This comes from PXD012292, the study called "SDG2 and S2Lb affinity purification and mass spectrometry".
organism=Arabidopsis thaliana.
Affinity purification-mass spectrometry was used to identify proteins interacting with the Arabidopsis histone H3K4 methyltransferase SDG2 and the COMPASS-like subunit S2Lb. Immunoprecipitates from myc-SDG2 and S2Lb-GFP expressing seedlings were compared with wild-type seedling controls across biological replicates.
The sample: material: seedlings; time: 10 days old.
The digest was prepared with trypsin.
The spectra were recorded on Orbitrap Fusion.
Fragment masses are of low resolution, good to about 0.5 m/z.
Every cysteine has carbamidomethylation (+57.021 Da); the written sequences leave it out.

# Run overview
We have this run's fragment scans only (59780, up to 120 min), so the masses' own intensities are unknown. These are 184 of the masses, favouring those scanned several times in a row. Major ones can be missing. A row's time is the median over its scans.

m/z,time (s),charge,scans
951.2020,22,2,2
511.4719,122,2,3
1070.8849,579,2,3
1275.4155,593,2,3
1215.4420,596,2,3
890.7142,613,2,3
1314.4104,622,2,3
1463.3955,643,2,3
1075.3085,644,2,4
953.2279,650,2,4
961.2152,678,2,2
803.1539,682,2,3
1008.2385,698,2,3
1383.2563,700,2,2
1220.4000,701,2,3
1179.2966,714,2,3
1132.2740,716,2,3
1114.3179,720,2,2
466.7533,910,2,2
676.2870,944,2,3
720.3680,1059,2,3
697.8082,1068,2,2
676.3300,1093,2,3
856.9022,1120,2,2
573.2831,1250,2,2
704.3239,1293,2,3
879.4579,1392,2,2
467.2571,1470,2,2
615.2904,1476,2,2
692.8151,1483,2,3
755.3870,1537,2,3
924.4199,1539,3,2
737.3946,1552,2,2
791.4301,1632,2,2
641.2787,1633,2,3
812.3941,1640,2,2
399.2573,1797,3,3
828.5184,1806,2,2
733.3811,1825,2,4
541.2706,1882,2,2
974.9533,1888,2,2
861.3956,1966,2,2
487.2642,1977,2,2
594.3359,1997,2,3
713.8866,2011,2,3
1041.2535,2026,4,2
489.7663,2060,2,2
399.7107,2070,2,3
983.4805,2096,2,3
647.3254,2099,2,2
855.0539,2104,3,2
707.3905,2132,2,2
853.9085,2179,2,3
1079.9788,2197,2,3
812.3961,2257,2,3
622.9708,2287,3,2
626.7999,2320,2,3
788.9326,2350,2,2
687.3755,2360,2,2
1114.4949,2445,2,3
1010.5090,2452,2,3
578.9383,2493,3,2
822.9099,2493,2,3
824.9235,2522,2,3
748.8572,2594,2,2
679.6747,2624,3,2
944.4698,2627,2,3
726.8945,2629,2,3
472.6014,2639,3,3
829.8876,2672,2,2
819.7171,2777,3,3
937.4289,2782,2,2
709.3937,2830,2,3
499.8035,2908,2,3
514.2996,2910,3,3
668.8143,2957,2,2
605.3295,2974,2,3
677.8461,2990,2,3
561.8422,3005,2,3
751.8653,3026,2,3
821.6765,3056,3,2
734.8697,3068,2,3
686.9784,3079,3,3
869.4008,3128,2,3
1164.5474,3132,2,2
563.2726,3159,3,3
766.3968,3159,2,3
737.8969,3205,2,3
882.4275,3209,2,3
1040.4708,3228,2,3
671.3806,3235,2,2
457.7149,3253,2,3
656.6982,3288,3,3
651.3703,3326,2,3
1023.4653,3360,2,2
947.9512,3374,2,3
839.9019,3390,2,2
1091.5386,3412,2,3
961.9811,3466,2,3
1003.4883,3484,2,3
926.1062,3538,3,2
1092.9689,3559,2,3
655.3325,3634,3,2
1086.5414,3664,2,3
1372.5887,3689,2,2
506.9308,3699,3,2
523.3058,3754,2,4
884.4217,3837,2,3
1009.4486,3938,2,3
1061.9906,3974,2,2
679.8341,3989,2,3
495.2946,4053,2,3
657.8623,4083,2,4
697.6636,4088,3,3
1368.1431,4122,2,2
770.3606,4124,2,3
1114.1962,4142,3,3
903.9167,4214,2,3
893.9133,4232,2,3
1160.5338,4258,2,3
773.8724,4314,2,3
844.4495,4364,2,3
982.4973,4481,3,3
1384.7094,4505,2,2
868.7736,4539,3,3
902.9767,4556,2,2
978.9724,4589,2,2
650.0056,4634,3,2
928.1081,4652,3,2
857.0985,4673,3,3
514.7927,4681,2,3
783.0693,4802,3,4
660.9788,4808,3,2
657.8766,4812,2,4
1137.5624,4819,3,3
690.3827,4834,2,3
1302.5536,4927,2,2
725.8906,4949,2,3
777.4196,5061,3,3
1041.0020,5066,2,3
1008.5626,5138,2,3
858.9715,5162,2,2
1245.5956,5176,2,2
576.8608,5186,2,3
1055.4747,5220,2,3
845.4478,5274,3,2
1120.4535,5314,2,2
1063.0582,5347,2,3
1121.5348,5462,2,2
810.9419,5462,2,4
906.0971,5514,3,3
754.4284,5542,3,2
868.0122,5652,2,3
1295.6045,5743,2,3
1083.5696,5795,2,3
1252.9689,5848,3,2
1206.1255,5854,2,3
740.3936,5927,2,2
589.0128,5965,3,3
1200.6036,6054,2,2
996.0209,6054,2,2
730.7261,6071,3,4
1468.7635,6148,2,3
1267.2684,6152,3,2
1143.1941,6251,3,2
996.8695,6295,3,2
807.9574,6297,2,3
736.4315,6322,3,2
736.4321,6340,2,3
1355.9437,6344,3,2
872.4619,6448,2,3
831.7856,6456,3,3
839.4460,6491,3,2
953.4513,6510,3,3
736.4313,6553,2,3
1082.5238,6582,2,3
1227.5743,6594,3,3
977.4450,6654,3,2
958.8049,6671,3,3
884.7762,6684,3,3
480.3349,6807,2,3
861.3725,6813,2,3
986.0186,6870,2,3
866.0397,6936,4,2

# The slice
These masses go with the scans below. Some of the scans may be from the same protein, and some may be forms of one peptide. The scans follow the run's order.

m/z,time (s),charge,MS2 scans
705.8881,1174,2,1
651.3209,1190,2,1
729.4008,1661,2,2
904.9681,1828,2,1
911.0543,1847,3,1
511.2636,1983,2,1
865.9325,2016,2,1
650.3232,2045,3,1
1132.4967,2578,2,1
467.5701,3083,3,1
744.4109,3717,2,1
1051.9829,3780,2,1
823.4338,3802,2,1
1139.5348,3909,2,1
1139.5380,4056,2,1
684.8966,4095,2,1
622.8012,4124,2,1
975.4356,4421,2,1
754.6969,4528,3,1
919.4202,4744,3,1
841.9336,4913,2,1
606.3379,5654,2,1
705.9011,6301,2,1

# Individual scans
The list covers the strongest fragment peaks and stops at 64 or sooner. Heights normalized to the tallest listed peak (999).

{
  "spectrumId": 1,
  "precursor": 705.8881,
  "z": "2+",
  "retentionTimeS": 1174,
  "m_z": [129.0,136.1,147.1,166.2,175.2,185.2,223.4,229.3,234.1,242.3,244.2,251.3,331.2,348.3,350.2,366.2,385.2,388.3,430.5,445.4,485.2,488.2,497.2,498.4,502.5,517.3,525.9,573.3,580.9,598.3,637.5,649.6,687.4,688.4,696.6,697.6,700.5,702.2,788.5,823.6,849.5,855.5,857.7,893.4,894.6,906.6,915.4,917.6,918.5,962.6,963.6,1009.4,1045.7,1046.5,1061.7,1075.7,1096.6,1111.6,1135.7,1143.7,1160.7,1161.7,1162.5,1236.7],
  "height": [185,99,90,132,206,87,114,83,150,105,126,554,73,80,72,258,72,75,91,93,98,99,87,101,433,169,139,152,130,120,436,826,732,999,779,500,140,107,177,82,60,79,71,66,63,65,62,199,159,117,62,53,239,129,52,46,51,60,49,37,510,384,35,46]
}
Best hit: LHDKETGITQLR (0.99)
Peak labels: 175.2: y1, 234.1: b2-NH3, 251.3: b2, 348.3: b3-H2O, 366.2: b3, 498.4: b9++, 517.3: y4, 580.9: y10++, 649.6: y11++, 687.4: y6, 696.6: precursor-H2O++, 788.5: y7, 894.6: b8, 917.6: y8, 1045.7: y9, 1046.5: y9 isotope, 1143.7: y10-NH3, 1160.7: y10, 1161.7: y10 isotope, 1236.7: b11

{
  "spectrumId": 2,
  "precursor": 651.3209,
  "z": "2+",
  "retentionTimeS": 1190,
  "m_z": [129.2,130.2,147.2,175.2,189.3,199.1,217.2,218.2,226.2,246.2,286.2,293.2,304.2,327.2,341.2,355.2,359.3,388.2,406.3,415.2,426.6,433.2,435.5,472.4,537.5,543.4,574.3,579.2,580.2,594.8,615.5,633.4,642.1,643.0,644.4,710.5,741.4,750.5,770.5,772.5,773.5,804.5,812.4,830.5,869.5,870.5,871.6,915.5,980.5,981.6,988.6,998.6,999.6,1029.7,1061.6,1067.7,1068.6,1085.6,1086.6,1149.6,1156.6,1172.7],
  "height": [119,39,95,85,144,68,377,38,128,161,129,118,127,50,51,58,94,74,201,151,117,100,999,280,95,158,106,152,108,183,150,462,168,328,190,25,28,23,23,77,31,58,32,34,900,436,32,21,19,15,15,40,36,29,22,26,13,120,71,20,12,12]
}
Best hit: SESEPQTAPTVR (0.99)
Peak labels: 175.2: y1, 189.3: a2, 199.1: b2-H2O, 217.2: b2, 286.2: b3-H2O, 304.2: b3, 415.2: b4-H2O, 433.2: b4, 435.5: y8++, 472.4: y4, 543.4: y5, 644.4: y6, 741.4: b7-H2O, 772.5: y7, 773.5: y7 isotope, 812.4: b8-H2O, 830.5: b8, 869.5: y8, 870.5: y8 isotope, 980.5: y9-H2O, 998.6: y9, 1067.7: y10-H2O, 1085.6: y10, 1086.6: y10 isotope

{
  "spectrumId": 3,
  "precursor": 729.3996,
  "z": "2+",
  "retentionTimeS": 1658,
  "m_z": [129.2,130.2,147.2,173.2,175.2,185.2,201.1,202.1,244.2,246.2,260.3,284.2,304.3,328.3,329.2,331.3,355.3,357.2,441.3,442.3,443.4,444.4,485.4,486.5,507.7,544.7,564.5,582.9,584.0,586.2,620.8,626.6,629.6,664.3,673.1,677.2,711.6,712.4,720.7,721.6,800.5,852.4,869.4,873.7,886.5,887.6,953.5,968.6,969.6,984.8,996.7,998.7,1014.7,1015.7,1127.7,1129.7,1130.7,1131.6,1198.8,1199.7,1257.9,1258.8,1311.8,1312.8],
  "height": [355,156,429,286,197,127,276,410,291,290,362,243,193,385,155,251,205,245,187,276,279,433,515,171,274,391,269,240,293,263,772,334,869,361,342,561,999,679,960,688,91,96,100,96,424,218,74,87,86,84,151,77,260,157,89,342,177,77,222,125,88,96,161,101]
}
Best hit: SLQDKDAQQLALK (0.99)
Peak labels: 129.2: y1-H2O, 147.2: y1, 173.2: a2, 201.1: b2, 260.3: y2, 329.2: b3, 331.3: y3, 444.4: y4 or b4, 564.5: b10++, 629.6: y11++, 720.7: precursor-H2O++, 886.5: y8 or b8, 996.7: y9-H2O or b9-H2O, 1014.7: y9, 1015.7: y9 isotope, 1127.7: b10, 1129.7: y10, 1130.7: y10 isotope, 1198.8: b11, 1199.7: b11 isotope, 1311.8: b12, 1312.8: b12 isotope

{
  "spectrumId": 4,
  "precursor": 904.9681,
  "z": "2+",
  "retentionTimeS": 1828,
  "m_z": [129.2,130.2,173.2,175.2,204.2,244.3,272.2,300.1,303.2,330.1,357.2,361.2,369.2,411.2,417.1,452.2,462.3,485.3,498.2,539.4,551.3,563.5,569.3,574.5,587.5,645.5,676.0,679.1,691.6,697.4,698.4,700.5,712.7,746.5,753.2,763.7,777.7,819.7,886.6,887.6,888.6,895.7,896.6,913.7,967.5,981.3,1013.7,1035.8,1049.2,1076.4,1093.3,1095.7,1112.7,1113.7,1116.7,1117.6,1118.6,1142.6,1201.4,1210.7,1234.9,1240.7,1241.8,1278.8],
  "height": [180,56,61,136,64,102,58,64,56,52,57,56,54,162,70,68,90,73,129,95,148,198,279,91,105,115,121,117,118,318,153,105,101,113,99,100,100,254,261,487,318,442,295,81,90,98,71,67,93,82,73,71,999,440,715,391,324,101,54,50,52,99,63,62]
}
Best hit: ASHDSAKPPGSEPILFR (0.90)
Peak labels: 175.2: y1, 411.2: b4, 498.2: b5, 551.3: b6-H2O, 569.3: b6, 645.5: y5, 697.4: b7, 698.4: b7 isotope, 895.7: precursor-H2O++, 1095.7: y10-NH3, 1112.7: y10, 1113.7: y10 isotope, 1240.7: y11, 1241.8: y11 isotope

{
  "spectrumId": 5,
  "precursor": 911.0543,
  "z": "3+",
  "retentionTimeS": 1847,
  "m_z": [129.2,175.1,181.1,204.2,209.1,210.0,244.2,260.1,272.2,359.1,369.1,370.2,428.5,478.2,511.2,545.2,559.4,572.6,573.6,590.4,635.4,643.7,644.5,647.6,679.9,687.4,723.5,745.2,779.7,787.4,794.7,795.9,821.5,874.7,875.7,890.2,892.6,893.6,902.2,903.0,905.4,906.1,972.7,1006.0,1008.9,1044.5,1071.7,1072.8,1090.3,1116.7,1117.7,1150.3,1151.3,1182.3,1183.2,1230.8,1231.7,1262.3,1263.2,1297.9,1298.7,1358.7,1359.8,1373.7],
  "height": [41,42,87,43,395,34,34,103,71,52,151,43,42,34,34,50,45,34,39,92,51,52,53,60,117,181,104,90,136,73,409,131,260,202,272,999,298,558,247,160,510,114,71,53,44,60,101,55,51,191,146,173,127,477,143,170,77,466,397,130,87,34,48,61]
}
Best hit: HACPSSFTFAHDSPSLM(ox)HDCASPR (0.99)
Peak labels: 175.1: y1, 181.1: a2, 209.1: b2, 272.2: y2, 359.1: y3, 369.1: b3, 370.2: b3 isotope, 590.4: y5, 643.7: y11++, 679.9: b12++, 687.4: y12++ or y6-H2O, 723.5: b13++, 745.2: y13++, 787.4: b7, 905.4: precursor-H2O+++, 1071.7: b19++, 1090.3: y19++, 1182.3: y21++, 1230.8: b22++, 1262.3: y22++, 1297.9: y23++, 1358.7: b12, 1373.7: y12

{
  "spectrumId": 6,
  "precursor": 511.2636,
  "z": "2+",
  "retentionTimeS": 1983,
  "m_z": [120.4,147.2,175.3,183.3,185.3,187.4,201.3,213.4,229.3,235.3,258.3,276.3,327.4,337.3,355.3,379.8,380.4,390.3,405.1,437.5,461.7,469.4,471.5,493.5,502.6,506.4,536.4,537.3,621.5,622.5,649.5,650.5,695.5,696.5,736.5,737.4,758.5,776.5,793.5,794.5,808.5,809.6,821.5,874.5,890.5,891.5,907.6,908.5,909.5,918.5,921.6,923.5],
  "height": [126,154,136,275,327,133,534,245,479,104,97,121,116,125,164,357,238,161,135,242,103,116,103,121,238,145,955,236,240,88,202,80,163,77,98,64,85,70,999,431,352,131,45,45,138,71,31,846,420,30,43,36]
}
Best hit: LDGSLPYEK (0.99)
Peak labels: 147.2: y1, 201.3: a2, 229.3: b2, 258.3: a3 or y2-H2O, 276.3: y2, 355.3: b4-H2O, 502.6: precursor-H2O++, 536.4: y4, 537.3: y4 isotope, 649.5: y5, 650.5: y5 isotope, 736.5: y6, 776.5: y7-NH3, 793.5: y7, 794.5: y7 isotope, 890.5: y8-H2O, 908.5: y8, 909.5: y8 isotope

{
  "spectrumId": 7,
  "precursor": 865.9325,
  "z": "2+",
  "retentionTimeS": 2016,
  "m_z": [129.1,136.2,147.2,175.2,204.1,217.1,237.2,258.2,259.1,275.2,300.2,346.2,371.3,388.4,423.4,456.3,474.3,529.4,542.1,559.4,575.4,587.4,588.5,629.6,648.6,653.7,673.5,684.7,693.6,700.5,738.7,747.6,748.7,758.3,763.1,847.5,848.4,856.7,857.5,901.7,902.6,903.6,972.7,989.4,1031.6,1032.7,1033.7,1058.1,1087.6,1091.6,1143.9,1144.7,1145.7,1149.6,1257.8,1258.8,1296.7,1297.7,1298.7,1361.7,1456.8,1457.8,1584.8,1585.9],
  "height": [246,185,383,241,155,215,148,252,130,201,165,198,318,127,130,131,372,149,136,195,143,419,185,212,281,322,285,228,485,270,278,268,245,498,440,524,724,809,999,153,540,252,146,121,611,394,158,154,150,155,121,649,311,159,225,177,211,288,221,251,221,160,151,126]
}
Best hit: SEEQLLEGGDRELQK (0.99)
Peak labels: 129.1: y1-H2O, 147.2: y1, 217.1: b2, 258.2: y2-NH3, 275.2: y2, 346.2: b3, 388.4: y3, 423.4: y7++, 456.3: b4-H2O, 474.3: b4, 559.4: a5, 587.4: b5, 588.5: b5 isotope, 629.6: y11++, 673.5: y5, 693.6: y12++, 700.5: b6, 758.3: y13++, 856.7: precursor-H2O++, 902.6: y8, 903.6: y8 isotope, 1031.6: y9, 1032.7: y9 isotope, 1144.7: y10, 1145.7: y10 isotope, 1257.8: y11, 1258.8: y11 isotope, 1456.8: b13, 1457.8: b13 isotope, 1584.8: b14, 1585.9: b14 isotope

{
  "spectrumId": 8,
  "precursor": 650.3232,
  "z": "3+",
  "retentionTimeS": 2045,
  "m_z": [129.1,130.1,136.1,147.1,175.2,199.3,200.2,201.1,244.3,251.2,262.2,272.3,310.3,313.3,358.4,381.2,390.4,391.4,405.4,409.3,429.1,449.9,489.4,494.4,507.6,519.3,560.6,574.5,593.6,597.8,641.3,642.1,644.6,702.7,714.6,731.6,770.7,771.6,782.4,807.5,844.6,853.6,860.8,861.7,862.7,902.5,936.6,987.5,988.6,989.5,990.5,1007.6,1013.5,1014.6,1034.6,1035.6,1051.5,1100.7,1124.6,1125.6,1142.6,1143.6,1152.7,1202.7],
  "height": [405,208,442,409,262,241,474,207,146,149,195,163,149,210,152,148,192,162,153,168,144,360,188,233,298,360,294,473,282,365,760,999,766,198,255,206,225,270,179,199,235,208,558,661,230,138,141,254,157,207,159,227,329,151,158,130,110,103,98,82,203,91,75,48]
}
Best hit: ASLHLTAIEDSEYKEDK (0.99)
Peak labels: 129.1: y1-H2O, 136.1: imm(Y), 147.1: y1, 244.3: a3 or y2-H2O, 262.2: y2, 272.3: b3, 409.3: b4, 449.9: y7++, 494.4: a5, 507.6: y8++, 519.3: y4, 597.8: y15+++, 644.6: precursor-H2O+++, 714.6: y12++, 807.5: b8, 844.6: b15++, 936.6: b9, 1013.5: y8, 1014.6: y8 isotope, 1051.5: b10, 1142.6: y9, 1143.6: y9 isotope

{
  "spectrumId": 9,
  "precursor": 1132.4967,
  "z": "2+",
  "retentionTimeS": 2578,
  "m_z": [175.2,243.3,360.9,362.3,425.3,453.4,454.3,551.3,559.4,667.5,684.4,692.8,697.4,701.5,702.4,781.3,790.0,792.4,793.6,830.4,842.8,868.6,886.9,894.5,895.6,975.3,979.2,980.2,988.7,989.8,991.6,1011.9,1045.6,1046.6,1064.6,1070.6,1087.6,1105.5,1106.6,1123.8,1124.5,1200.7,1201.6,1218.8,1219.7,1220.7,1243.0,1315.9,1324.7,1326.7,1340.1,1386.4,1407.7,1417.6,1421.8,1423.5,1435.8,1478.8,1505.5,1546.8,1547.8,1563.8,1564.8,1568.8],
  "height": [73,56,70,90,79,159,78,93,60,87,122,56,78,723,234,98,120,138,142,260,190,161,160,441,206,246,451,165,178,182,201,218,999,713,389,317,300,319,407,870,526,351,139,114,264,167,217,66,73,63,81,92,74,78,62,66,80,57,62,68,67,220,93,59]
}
Best hit: NSNHDENEFISFEPNQNTK (0.99)
Peak labels: 362.3: y3, 425.3: a4, 453.4: b4, 551.3: b5-NH3, 684.4: y6-NH3, 697.4: b6, 701.5: y6, 702.4: y6 isotope, 830.4: y7, 975.3: y16++, 1064.6: y9, 1070.6: b9-NH3, 1087.6: b9, 1123.8: precursor-H2O++, 1200.7: b10, 1201.6: b10 isotope, 1324.7: y11, 1417.6: b12-NH3, 1435.8: y12-H2O, 1546.8: b13-NH3, 1547.8: b13-NH3 isotope, 1563.8: b13, 1564.8: b13 isotope

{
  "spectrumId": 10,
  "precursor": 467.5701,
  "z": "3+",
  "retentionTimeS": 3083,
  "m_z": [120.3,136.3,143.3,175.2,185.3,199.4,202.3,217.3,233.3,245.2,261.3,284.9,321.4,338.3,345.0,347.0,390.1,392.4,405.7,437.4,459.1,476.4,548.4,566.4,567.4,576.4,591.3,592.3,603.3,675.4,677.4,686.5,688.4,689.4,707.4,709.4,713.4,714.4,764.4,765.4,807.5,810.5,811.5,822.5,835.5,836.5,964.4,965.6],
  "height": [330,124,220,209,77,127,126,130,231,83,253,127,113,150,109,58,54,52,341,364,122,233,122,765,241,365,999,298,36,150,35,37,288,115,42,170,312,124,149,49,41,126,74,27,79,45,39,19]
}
Best hit: RTFADPFEVYR (0.99)
Peak labels: 120.3: imm(F), 136.3: imm(Y), 175.2: y1, 338.3: y2, 345.0: b6++, 405.7: y6++, 437.4: y3, 476.4: b4, 548.4: y4-H2O, 566.4: y4, 567.4: y4 isotope, 591.3: b5, 592.3: b5 isotope, 688.4: b6, 689.4: b6 isotope, 713.4: y5, 714.4: y5 isotope, 810.5: y6, 811.5: y6 isotope, 835.5: b7, 836.5: b7 isotope, 964.4: b8, 965.6: b8 isotope

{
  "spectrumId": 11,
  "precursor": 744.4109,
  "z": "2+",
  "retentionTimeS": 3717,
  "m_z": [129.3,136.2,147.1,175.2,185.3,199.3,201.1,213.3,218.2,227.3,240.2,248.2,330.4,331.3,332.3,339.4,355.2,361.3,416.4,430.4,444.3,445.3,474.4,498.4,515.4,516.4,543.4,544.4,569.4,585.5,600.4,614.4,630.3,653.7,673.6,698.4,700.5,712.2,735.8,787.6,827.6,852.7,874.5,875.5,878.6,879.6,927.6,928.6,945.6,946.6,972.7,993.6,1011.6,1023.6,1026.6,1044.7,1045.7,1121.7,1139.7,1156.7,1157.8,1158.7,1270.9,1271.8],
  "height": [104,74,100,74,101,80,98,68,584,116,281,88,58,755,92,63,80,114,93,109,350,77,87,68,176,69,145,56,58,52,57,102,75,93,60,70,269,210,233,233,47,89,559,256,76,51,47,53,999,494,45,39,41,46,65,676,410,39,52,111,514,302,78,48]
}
Best hit: GCILVASSPEILTK (0.99)
Peak labels: 129.3: y1-H2O, 147.1: y1, 201.1: b2-NH3, 218.2: b2, 248.2: y2, 331.3: b3, 361.3: y3, 416.4: a4, 444.3: b4, 445.3: b4 isotope, 474.4: y4, 515.4: a5, 543.4: b5, 544.4: b5 isotope, 585.5: y5-H2O, 614.4: b6, 700.5: y6, 735.8: precursor-H2O++, 787.6: y7, 874.5: y8, 875.5: y8 isotope, 927.6: y9-H2O, 928.6: y9-NH3, 945.6: y9, 946.6: y9 isotope, 1026.6: y10-H2O, 1044.7: y10, 1045.7: y10 isotope, 1139.7: y11-H2O, 1157.8: y11, 1158.7: y11 isotope, 1270.9: y12, 1271.8: y12 isotope

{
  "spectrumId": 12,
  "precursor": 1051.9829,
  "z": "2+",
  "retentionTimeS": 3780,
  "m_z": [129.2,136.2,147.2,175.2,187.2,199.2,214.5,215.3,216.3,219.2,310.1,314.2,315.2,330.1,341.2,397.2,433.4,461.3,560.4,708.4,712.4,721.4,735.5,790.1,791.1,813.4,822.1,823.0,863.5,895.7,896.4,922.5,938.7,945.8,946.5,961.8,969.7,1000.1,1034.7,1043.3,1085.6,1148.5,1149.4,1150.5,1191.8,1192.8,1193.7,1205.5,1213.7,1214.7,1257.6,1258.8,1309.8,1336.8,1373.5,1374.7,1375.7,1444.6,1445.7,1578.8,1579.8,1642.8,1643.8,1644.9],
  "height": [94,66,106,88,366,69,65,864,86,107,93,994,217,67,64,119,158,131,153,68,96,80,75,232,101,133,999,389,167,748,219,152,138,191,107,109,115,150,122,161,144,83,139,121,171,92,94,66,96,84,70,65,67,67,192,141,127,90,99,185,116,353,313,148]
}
Best hit: TIVFPTACQYNTM(ox)YSYK (0.99)
Peak labels: 129.2: y1-H2O, 136.2: imm(Y), 147.2: y1, 187.2: a2, 215.3: b2, 310.1: y2, 314.2: b3, 397.2: y3, 433.4: a4, 461.3: b4, 560.4: y4, 712.4: b7-H2O, 822.1: y13++, 895.7: y14++, 922.5: y7, 1043.3: precursor-H2O++, 1085.6: y8, 1213.7: y9, 1214.7: y9 isotope, 1373.5: y10, 1374.7: y10 isotope, 1444.6: y11, 1445.7: y11 isotope, 1642.8: y13, 1643.8: y13 isotope

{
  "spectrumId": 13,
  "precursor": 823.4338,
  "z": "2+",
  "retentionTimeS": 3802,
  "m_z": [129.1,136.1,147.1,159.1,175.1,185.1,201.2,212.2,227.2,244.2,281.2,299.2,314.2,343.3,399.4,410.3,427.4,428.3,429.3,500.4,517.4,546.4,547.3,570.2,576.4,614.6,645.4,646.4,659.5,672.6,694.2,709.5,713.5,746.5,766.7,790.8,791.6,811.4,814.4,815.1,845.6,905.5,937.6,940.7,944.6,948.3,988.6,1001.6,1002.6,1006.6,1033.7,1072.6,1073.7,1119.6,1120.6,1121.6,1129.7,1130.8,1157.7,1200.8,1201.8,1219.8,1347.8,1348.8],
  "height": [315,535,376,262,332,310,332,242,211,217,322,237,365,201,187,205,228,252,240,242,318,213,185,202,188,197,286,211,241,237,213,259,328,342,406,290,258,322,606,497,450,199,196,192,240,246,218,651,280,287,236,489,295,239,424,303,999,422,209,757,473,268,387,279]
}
Best hit: NPSFAGAGVVTVEEIR (0.99)
Peak labels: 175.1: y1, 212.2: b2, 281.2: b3-H2O, 299.2: b3, 399.4: y3-H2O, 428.3: b4-H2O, 500.4: b5-NH3, 517.4: b5, 546.4: y4, 645.4: b7 or y5, 746.5: y6, 766.7: y15++, 814.4: precursor-H2O++, 845.6: y7, 944.6: y8, 1001.6: y9, 1002.6: y9 isotope, 1072.6: y10, 1073.7: y10 isotope, 1129.7: y11, 1130.8: y11 isotope, 1200.8: y12, 1201.8: y12 isotope, 1347.8: y13, 1348.8: y13 isotope

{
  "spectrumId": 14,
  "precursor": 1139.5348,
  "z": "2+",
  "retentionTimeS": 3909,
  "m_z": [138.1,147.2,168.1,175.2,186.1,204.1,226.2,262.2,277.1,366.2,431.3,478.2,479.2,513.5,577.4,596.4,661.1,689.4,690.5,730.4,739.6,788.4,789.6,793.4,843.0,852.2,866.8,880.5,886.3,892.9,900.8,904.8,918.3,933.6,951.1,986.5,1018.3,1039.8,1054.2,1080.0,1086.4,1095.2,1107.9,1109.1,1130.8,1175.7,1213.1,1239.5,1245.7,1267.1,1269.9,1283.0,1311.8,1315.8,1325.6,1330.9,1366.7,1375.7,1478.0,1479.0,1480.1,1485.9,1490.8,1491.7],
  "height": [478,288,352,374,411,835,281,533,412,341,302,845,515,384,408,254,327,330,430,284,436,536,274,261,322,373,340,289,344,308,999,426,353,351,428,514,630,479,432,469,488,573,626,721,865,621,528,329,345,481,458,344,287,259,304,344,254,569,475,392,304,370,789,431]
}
Best hit: AMM(ox)EPLVDTVDQNQIVTDSR (0.65); or AM(ox)MEPLVDTVDQNQIVTDSR (0.35)
Peak labels (first sequence): 175.2: y1 or a2, 262.2: y2, 478.2: y4, 577.4: y5, 689.4: b6, 690.5: y6, 788.4: b7, 789.6: b7 isotope, 852.2: y15++, 900.8: y16++, 986.5: b9-H2O, 1130.8: precursor-H2O++, 1175.7: y10, 1375.7: y12, 1490.8: y13, 1491.7: y13 isotope

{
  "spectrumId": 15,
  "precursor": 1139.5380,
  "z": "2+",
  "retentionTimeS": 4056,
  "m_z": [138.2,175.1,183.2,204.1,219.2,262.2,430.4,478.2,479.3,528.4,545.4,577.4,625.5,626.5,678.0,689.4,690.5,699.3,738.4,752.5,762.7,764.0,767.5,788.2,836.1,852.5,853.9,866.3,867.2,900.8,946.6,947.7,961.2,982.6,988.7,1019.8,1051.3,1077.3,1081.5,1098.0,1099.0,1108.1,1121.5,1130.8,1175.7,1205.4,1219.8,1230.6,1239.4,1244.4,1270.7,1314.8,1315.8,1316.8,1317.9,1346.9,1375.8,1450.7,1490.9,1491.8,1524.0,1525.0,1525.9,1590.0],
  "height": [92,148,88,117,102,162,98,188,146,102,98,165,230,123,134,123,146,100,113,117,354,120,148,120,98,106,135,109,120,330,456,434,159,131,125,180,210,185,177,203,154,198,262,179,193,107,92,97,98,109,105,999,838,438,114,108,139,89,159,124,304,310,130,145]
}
Best hit: AM(ox)MEPLVDTVDQNQIVTDSR (0.80); or AMM(ox)EPLVDTVDQNQIVTDSR (0.20)
Peak labels (first sequence): 175.1: y1, 219.2: b2, 262.2: y2, 478.2: y4, 577.4: y5, 689.4: b6, 690.5: y6, 788.2: b7, 900.8: y16++, 1130.8: precursor-H2O++, 1175.7: y10, 1375.8: y12, 1490.9: y13, 1491.8: y13 isotope, 1590.0: y14

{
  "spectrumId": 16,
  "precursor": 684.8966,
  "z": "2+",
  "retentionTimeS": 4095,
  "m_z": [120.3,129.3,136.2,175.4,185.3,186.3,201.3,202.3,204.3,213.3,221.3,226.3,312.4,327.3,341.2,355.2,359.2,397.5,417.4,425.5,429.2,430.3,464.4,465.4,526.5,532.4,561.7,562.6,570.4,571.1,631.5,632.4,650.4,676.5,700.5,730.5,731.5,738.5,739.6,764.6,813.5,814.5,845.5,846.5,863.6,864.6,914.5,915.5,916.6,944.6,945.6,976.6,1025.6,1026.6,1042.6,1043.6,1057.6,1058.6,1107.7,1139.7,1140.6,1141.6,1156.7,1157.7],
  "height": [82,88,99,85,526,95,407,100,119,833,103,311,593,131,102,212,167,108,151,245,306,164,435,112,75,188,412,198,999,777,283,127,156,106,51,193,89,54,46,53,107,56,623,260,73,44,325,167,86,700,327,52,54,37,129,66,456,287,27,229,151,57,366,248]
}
Best hit: LVVIVDVVDQNR (0.99)
Peak labels: 175.4: y1, 185.3: a2, 213.3: b2, 312.4: b3, 397.5: a4, 417.4: y3, 425.5: b4, 532.4: y4, 631.5: y5, 632.4: y5 isotope, 730.5: y6, 731.5: y6 isotope, 738.5: b7, 845.5: y7, 846.5: y7 isotope, 944.6: y8, 945.6: y8 isotope, 1057.6: y9, 1058.6: y9 isotope, 1156.7: y10, 1157.7: y10 isotope

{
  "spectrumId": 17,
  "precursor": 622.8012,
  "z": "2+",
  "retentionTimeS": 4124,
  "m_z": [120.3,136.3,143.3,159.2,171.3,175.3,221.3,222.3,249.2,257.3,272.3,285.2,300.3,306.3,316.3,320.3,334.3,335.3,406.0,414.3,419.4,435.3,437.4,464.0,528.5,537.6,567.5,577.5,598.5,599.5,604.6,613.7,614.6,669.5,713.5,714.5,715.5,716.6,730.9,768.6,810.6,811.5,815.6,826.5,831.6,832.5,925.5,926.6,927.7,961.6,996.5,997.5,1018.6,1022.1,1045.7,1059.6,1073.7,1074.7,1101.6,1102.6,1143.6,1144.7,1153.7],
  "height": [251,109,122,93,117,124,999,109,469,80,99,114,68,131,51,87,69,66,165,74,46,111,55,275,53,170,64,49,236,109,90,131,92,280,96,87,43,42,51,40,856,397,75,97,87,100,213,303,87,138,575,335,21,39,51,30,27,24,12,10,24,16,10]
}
Against scan 10, the neutral mass is about 156.10 Da lighter. Recurring here: scan 10's y1, y3, y5, y6 and y6++. Moved by the same mass: scan 10's b4 to 320.3 (b3 here), b5 to 435.3 (b4 here).
Best hit: TFADPFEVYR (0.99)
Peak labels: 120.3: imm(F), 136.3: imm(Y), 175.3: y1, 221.3: a2, 249.2: b2, 320.3: b3, 406.0: y6++, 419.4: y3-H2O, 435.3: b4, 437.4: y3, 613.7: precursor-H2O++, 713.5: y5, 810.6: y6, 811.5: y6 isotope, 925.5: y7, 996.5: y8, 997.5: y8 isotope, 1143.6: y9, 1144.7: y9 isotope

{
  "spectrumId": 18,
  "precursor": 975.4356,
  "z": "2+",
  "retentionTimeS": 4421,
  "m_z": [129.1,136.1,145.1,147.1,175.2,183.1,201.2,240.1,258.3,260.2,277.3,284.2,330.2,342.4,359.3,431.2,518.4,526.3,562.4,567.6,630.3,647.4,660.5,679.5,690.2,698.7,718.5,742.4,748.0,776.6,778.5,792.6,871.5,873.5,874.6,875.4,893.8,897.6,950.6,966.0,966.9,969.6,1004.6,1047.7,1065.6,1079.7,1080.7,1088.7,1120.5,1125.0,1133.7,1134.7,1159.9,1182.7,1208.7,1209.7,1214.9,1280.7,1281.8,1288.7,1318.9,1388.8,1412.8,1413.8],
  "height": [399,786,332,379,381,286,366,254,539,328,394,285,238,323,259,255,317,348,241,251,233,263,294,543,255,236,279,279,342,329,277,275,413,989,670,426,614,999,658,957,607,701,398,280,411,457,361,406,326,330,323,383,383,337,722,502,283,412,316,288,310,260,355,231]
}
Best hit: TAYSDGFEESAICCVLK (0.99)
Peak labels: 129.1: y1-H2O, 136.1: imm(Y), 145.1: a2, 147.1: y1, 260.2: y2, 359.3: y3, 679.5: y5, 742.4: b7, 792.6: y6, 871.5: b8, 950.6: y8, 1079.7: y9, 1080.7: y9 isotope, 1208.7: y10, 1209.7: y10 isotope, 1412.8: y12, 1413.8: y12 isotope

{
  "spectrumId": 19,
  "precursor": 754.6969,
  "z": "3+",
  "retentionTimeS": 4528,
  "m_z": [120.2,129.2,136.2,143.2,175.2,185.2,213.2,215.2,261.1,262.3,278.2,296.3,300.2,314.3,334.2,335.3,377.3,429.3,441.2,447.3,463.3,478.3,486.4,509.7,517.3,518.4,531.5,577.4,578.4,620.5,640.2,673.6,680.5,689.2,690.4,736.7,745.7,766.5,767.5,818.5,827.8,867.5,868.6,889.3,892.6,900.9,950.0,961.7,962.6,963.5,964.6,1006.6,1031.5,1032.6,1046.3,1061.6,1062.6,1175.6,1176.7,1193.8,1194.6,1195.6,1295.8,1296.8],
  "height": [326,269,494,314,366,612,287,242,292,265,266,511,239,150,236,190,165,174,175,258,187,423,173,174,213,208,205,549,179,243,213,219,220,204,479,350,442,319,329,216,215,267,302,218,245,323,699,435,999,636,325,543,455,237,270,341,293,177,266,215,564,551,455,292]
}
Best hit: AMMEPLVDTVDQNQIVTDSR (0.99)
Peak labels: 175.2: y1, 334.2: b3, 377.3: y3, 463.3: b4, 478.3: y4, 577.4: y5, 578.4: y5 isotope, 673.6: b6 or y6-NH3, 690.4: y6, 745.7: y13++, 818.5: y7, 900.9: y16++, 1175.6: y10

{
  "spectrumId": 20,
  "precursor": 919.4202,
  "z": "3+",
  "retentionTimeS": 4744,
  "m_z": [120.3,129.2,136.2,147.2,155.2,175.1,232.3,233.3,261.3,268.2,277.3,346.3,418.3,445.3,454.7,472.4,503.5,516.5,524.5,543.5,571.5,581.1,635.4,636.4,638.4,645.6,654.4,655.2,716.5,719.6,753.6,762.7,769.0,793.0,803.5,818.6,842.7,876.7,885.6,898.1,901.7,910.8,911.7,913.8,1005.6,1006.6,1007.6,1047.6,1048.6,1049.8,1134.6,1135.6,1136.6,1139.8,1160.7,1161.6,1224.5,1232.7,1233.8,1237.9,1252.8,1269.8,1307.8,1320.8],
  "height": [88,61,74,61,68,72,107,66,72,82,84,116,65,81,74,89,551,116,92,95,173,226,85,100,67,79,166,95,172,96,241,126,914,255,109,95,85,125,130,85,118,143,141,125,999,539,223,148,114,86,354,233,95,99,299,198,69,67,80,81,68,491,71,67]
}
Best hit: EDDREAPSFLFESVEPGSQMSSVGR (0.99)
Peak labels: 120.3: imm(F), 175.1: y1, 232.3: y2, 418.3: y4, 454.7: y9++, 503.5: y10++, 524.5: b9++, 581.1: b10++, 636.4: y6, 654.4: b11++, 716.5: b6 or y14-H2O++, 753.6: b13-H2O++, 762.7: b13++, 876.7: b15++ or y24+++, 913.8: precursor-H2O+++, 1005.6: y10, 1006.6: y10 isotope, 1047.6: b9, 1048.6: b9 isotope, 1134.6: y11, 1135.6: y11 isotope, 1160.7: b10, 1161.6: b10 isotope, 1233.8: y12, 1307.8: b11, 1320.8: y13

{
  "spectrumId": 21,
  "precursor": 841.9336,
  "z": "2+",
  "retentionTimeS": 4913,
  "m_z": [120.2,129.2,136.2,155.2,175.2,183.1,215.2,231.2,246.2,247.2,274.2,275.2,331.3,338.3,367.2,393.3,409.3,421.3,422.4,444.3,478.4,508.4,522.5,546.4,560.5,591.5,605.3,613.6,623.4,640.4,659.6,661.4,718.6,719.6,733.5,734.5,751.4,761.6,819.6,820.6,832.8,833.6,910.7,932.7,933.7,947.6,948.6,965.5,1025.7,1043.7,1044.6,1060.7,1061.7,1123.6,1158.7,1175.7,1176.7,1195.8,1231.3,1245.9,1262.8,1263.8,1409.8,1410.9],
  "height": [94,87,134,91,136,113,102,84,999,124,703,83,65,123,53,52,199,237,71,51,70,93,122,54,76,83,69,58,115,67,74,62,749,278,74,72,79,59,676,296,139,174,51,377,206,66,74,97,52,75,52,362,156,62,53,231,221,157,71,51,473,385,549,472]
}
Best hit: CIFSDQLTPVLAYR (0.99)
Peak labels: 120.2: imm(F), 136.2: imm(Y), 175.2: y1, 246.2: a2, 274.2: b2, 338.3: y2, 393.3: a3, 409.3: y3, 421.3: b3, 422.4: b3 isotope, 508.4: b4, 522.5: y4, 605.3: b5-H2O, 623.4: b5, 718.6: y6, 719.6: y6 isotope, 751.4: b6, 819.6: y7, 820.6: y7 isotope, 932.7: y8, 933.7: y8 isotope, 947.6: b8-H2O, 948.6: b8-NH3, 965.5: b8, 1043.7: y9-NH3, 1060.7: y9, 1061.7: y9 isotope, 1158.7: y10-NH3, 1175.7: y10, 1245.9: y11-NH3, 1262.8: y11, 1263.8: y11 isotope, 1409.8: y12, 1410.9: y12 isotope

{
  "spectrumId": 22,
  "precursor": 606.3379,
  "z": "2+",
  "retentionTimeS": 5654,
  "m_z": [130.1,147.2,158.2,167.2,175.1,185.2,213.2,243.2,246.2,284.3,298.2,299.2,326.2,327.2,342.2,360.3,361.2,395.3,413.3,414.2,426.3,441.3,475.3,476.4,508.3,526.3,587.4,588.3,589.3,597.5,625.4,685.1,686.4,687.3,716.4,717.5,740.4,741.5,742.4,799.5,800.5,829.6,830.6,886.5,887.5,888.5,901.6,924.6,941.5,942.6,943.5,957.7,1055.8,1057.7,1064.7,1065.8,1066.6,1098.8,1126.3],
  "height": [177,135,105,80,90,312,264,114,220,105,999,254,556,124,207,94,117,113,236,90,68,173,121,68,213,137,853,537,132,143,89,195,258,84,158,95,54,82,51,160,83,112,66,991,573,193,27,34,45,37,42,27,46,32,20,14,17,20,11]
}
Best hit: (+26)-LWSLVPEDVK (0.85)
Peak labels: 130.1: y1-NH3, 147.2: y1, 246.2: y2, 298.2: a2, 326.2: b2, 361.2: y3, 395.3: b3-H2O, 413.3: b3, 414.2: b3 isotope, 508.3: b4-H2O, 526.3: b4, 587.4: y5, 625.4: b5, 686.4: y6, 687.3: y6 isotope, 799.5: y7, 800.5: y7 isotope, 886.5: y8, 887.5: y8 isotope

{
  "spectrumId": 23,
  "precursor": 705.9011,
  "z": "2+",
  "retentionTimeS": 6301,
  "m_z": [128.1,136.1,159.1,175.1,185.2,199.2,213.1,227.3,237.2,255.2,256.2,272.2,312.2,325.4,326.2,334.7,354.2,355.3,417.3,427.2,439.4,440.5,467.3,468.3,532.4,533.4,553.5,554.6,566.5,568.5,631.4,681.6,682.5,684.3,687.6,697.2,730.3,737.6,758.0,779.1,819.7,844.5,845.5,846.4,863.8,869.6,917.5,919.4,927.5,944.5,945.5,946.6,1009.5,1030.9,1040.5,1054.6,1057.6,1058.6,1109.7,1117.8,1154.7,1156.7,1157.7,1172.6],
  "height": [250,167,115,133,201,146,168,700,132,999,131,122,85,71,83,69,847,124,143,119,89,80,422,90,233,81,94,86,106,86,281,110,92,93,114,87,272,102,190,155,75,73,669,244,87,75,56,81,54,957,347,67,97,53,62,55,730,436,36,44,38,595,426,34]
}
Against scan 16, the neutral mass is about 42.01 Da heavier. The peaks in common include scan 16's y3, y4, y5, y6, y7, y8, y9 and y10. Shifted by that mass: that scan's b2 to 255.2, b3 to 354.2, b4 to 467.3.
Best hit: (ac)-LVVIVDVVDQNR (0.85)
Peak labels: 128.1: a1, 175.1: y1, 227.3: a2, 237.2: b2-H2O, 255.2: b2, 272.2: y2-NH3, 326.2: a3, 354.2: b3, 355.3: b3 isotope, 417.3: y3, 439.4: a4, 467.3: b4, 468.3: b4 isotope, 532.4: y4, 533.4: y4 isotope, 566.5: b5, 631.4: y5, 681.6: b6, 697.2: precursor-H2O++, 730.3: y6, 845.5: y7, 846.4: y7 isotope, 927.5: y8-NH3, 944.5: y8, 945.5: y8 isotope, 1040.5: y9-NH3, 1057.6: y9, 1058.6: y9 isotope, 1156.7: y10, 1157.7: y10 isotope

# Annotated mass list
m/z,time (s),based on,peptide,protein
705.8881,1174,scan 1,LHDKETGITQLR,SPP
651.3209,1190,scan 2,SESEPQTAPTVR,Protein kinase superfamily protein (A0A1P8B4A5)
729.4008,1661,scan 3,SLQDKDAQQLALK,Protein kinase superfamily protein (A0A1P8B4A5)
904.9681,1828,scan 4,ASHDSAKPPGSEPILFR,SPP
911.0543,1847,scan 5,HACPSSFTFAHDSPSLM(ox)HDCASPR,Pathogenesis-related thaumatin superfamily protein (A0A1P8B068)
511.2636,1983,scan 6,LDGSLPYEK,ASA1
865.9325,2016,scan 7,SEEQLLEGGDRELQK,SPP
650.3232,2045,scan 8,ASLHLTAIEDSEYKEDK,PRMT11
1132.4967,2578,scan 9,NSNHDENEFISFEPNQNTK,PRMT11
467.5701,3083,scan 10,RTFADPFEVYR,ASA1
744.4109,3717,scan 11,GCILVASSPEILTK,ASA1
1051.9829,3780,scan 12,TIVFPTACQYNTM(ox)YSYK,ASA1
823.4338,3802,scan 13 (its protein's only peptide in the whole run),NPSFAGAGVVTVEEIR,hypothetical protein (A0A7G2EEL2) (rests on one peptide)
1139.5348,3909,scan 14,AMM(ox)EPLVDTVDQNQIVTDSR (site uncertain),PRMT11
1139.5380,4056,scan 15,AM(ox)MEPLVDTVDQNQIVTDSR (site uncertain),PRMT11
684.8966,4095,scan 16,LVVIVDVVDQNR,RPL14B (or a close relative)
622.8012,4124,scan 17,TFADPFEVYR,ASA1
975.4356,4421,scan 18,TAYSDGFEESAICCVLK,Protein kinase superfamily protein (A0A1P8B4A5)
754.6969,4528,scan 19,AMMEPLVDTVDQNQIVTDSR,PRMT11
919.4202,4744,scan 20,EDDREAPSFLFESVEPGSQMSSVGR,ASA1
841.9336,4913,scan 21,CIFSDQLTPVLAYR,ASA1
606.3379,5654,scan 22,(+26)-LWSLVPEDVK,RPL27AC (or a close relative)
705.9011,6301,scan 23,(ac)-LVVIVDVVDQNR,RPL14B (or a close relative)

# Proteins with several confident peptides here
- Scans 1, 4 and 7: 3 peptides of Stromal processing peptidase, chloroplastic (SPP, Q9FIH8). These scans cover residues 755-766, 973-989 and 1047-1061 of its 1265 residues.
- Scans 2, 3 and 18: 3 peptides of Protein kinase superfamily protein (At4g24100, A0A1P8B4A5). These scans cover residues 138-154, 336-348 and 500-511 of its 725 residues.
- Scans 6, 10, 11, 12, 17, 20 and 21: 7 peptides of Anthranilate synthase alpha subunit 1, chloroplastic (ASA1, P32068). These scans cover residues 85-98, 103-127, 251-259, 337-347, 365-378 and 527-543 of its 595 residues.
- Scans 8, 9, 14, 15 and 19: 3 peptides of Protein arginine N-methyltransferase 1.1 (PRMT11, Q9SU94). These scans cover residues 4-22, 215-231 and 250-269 of its 390 residues.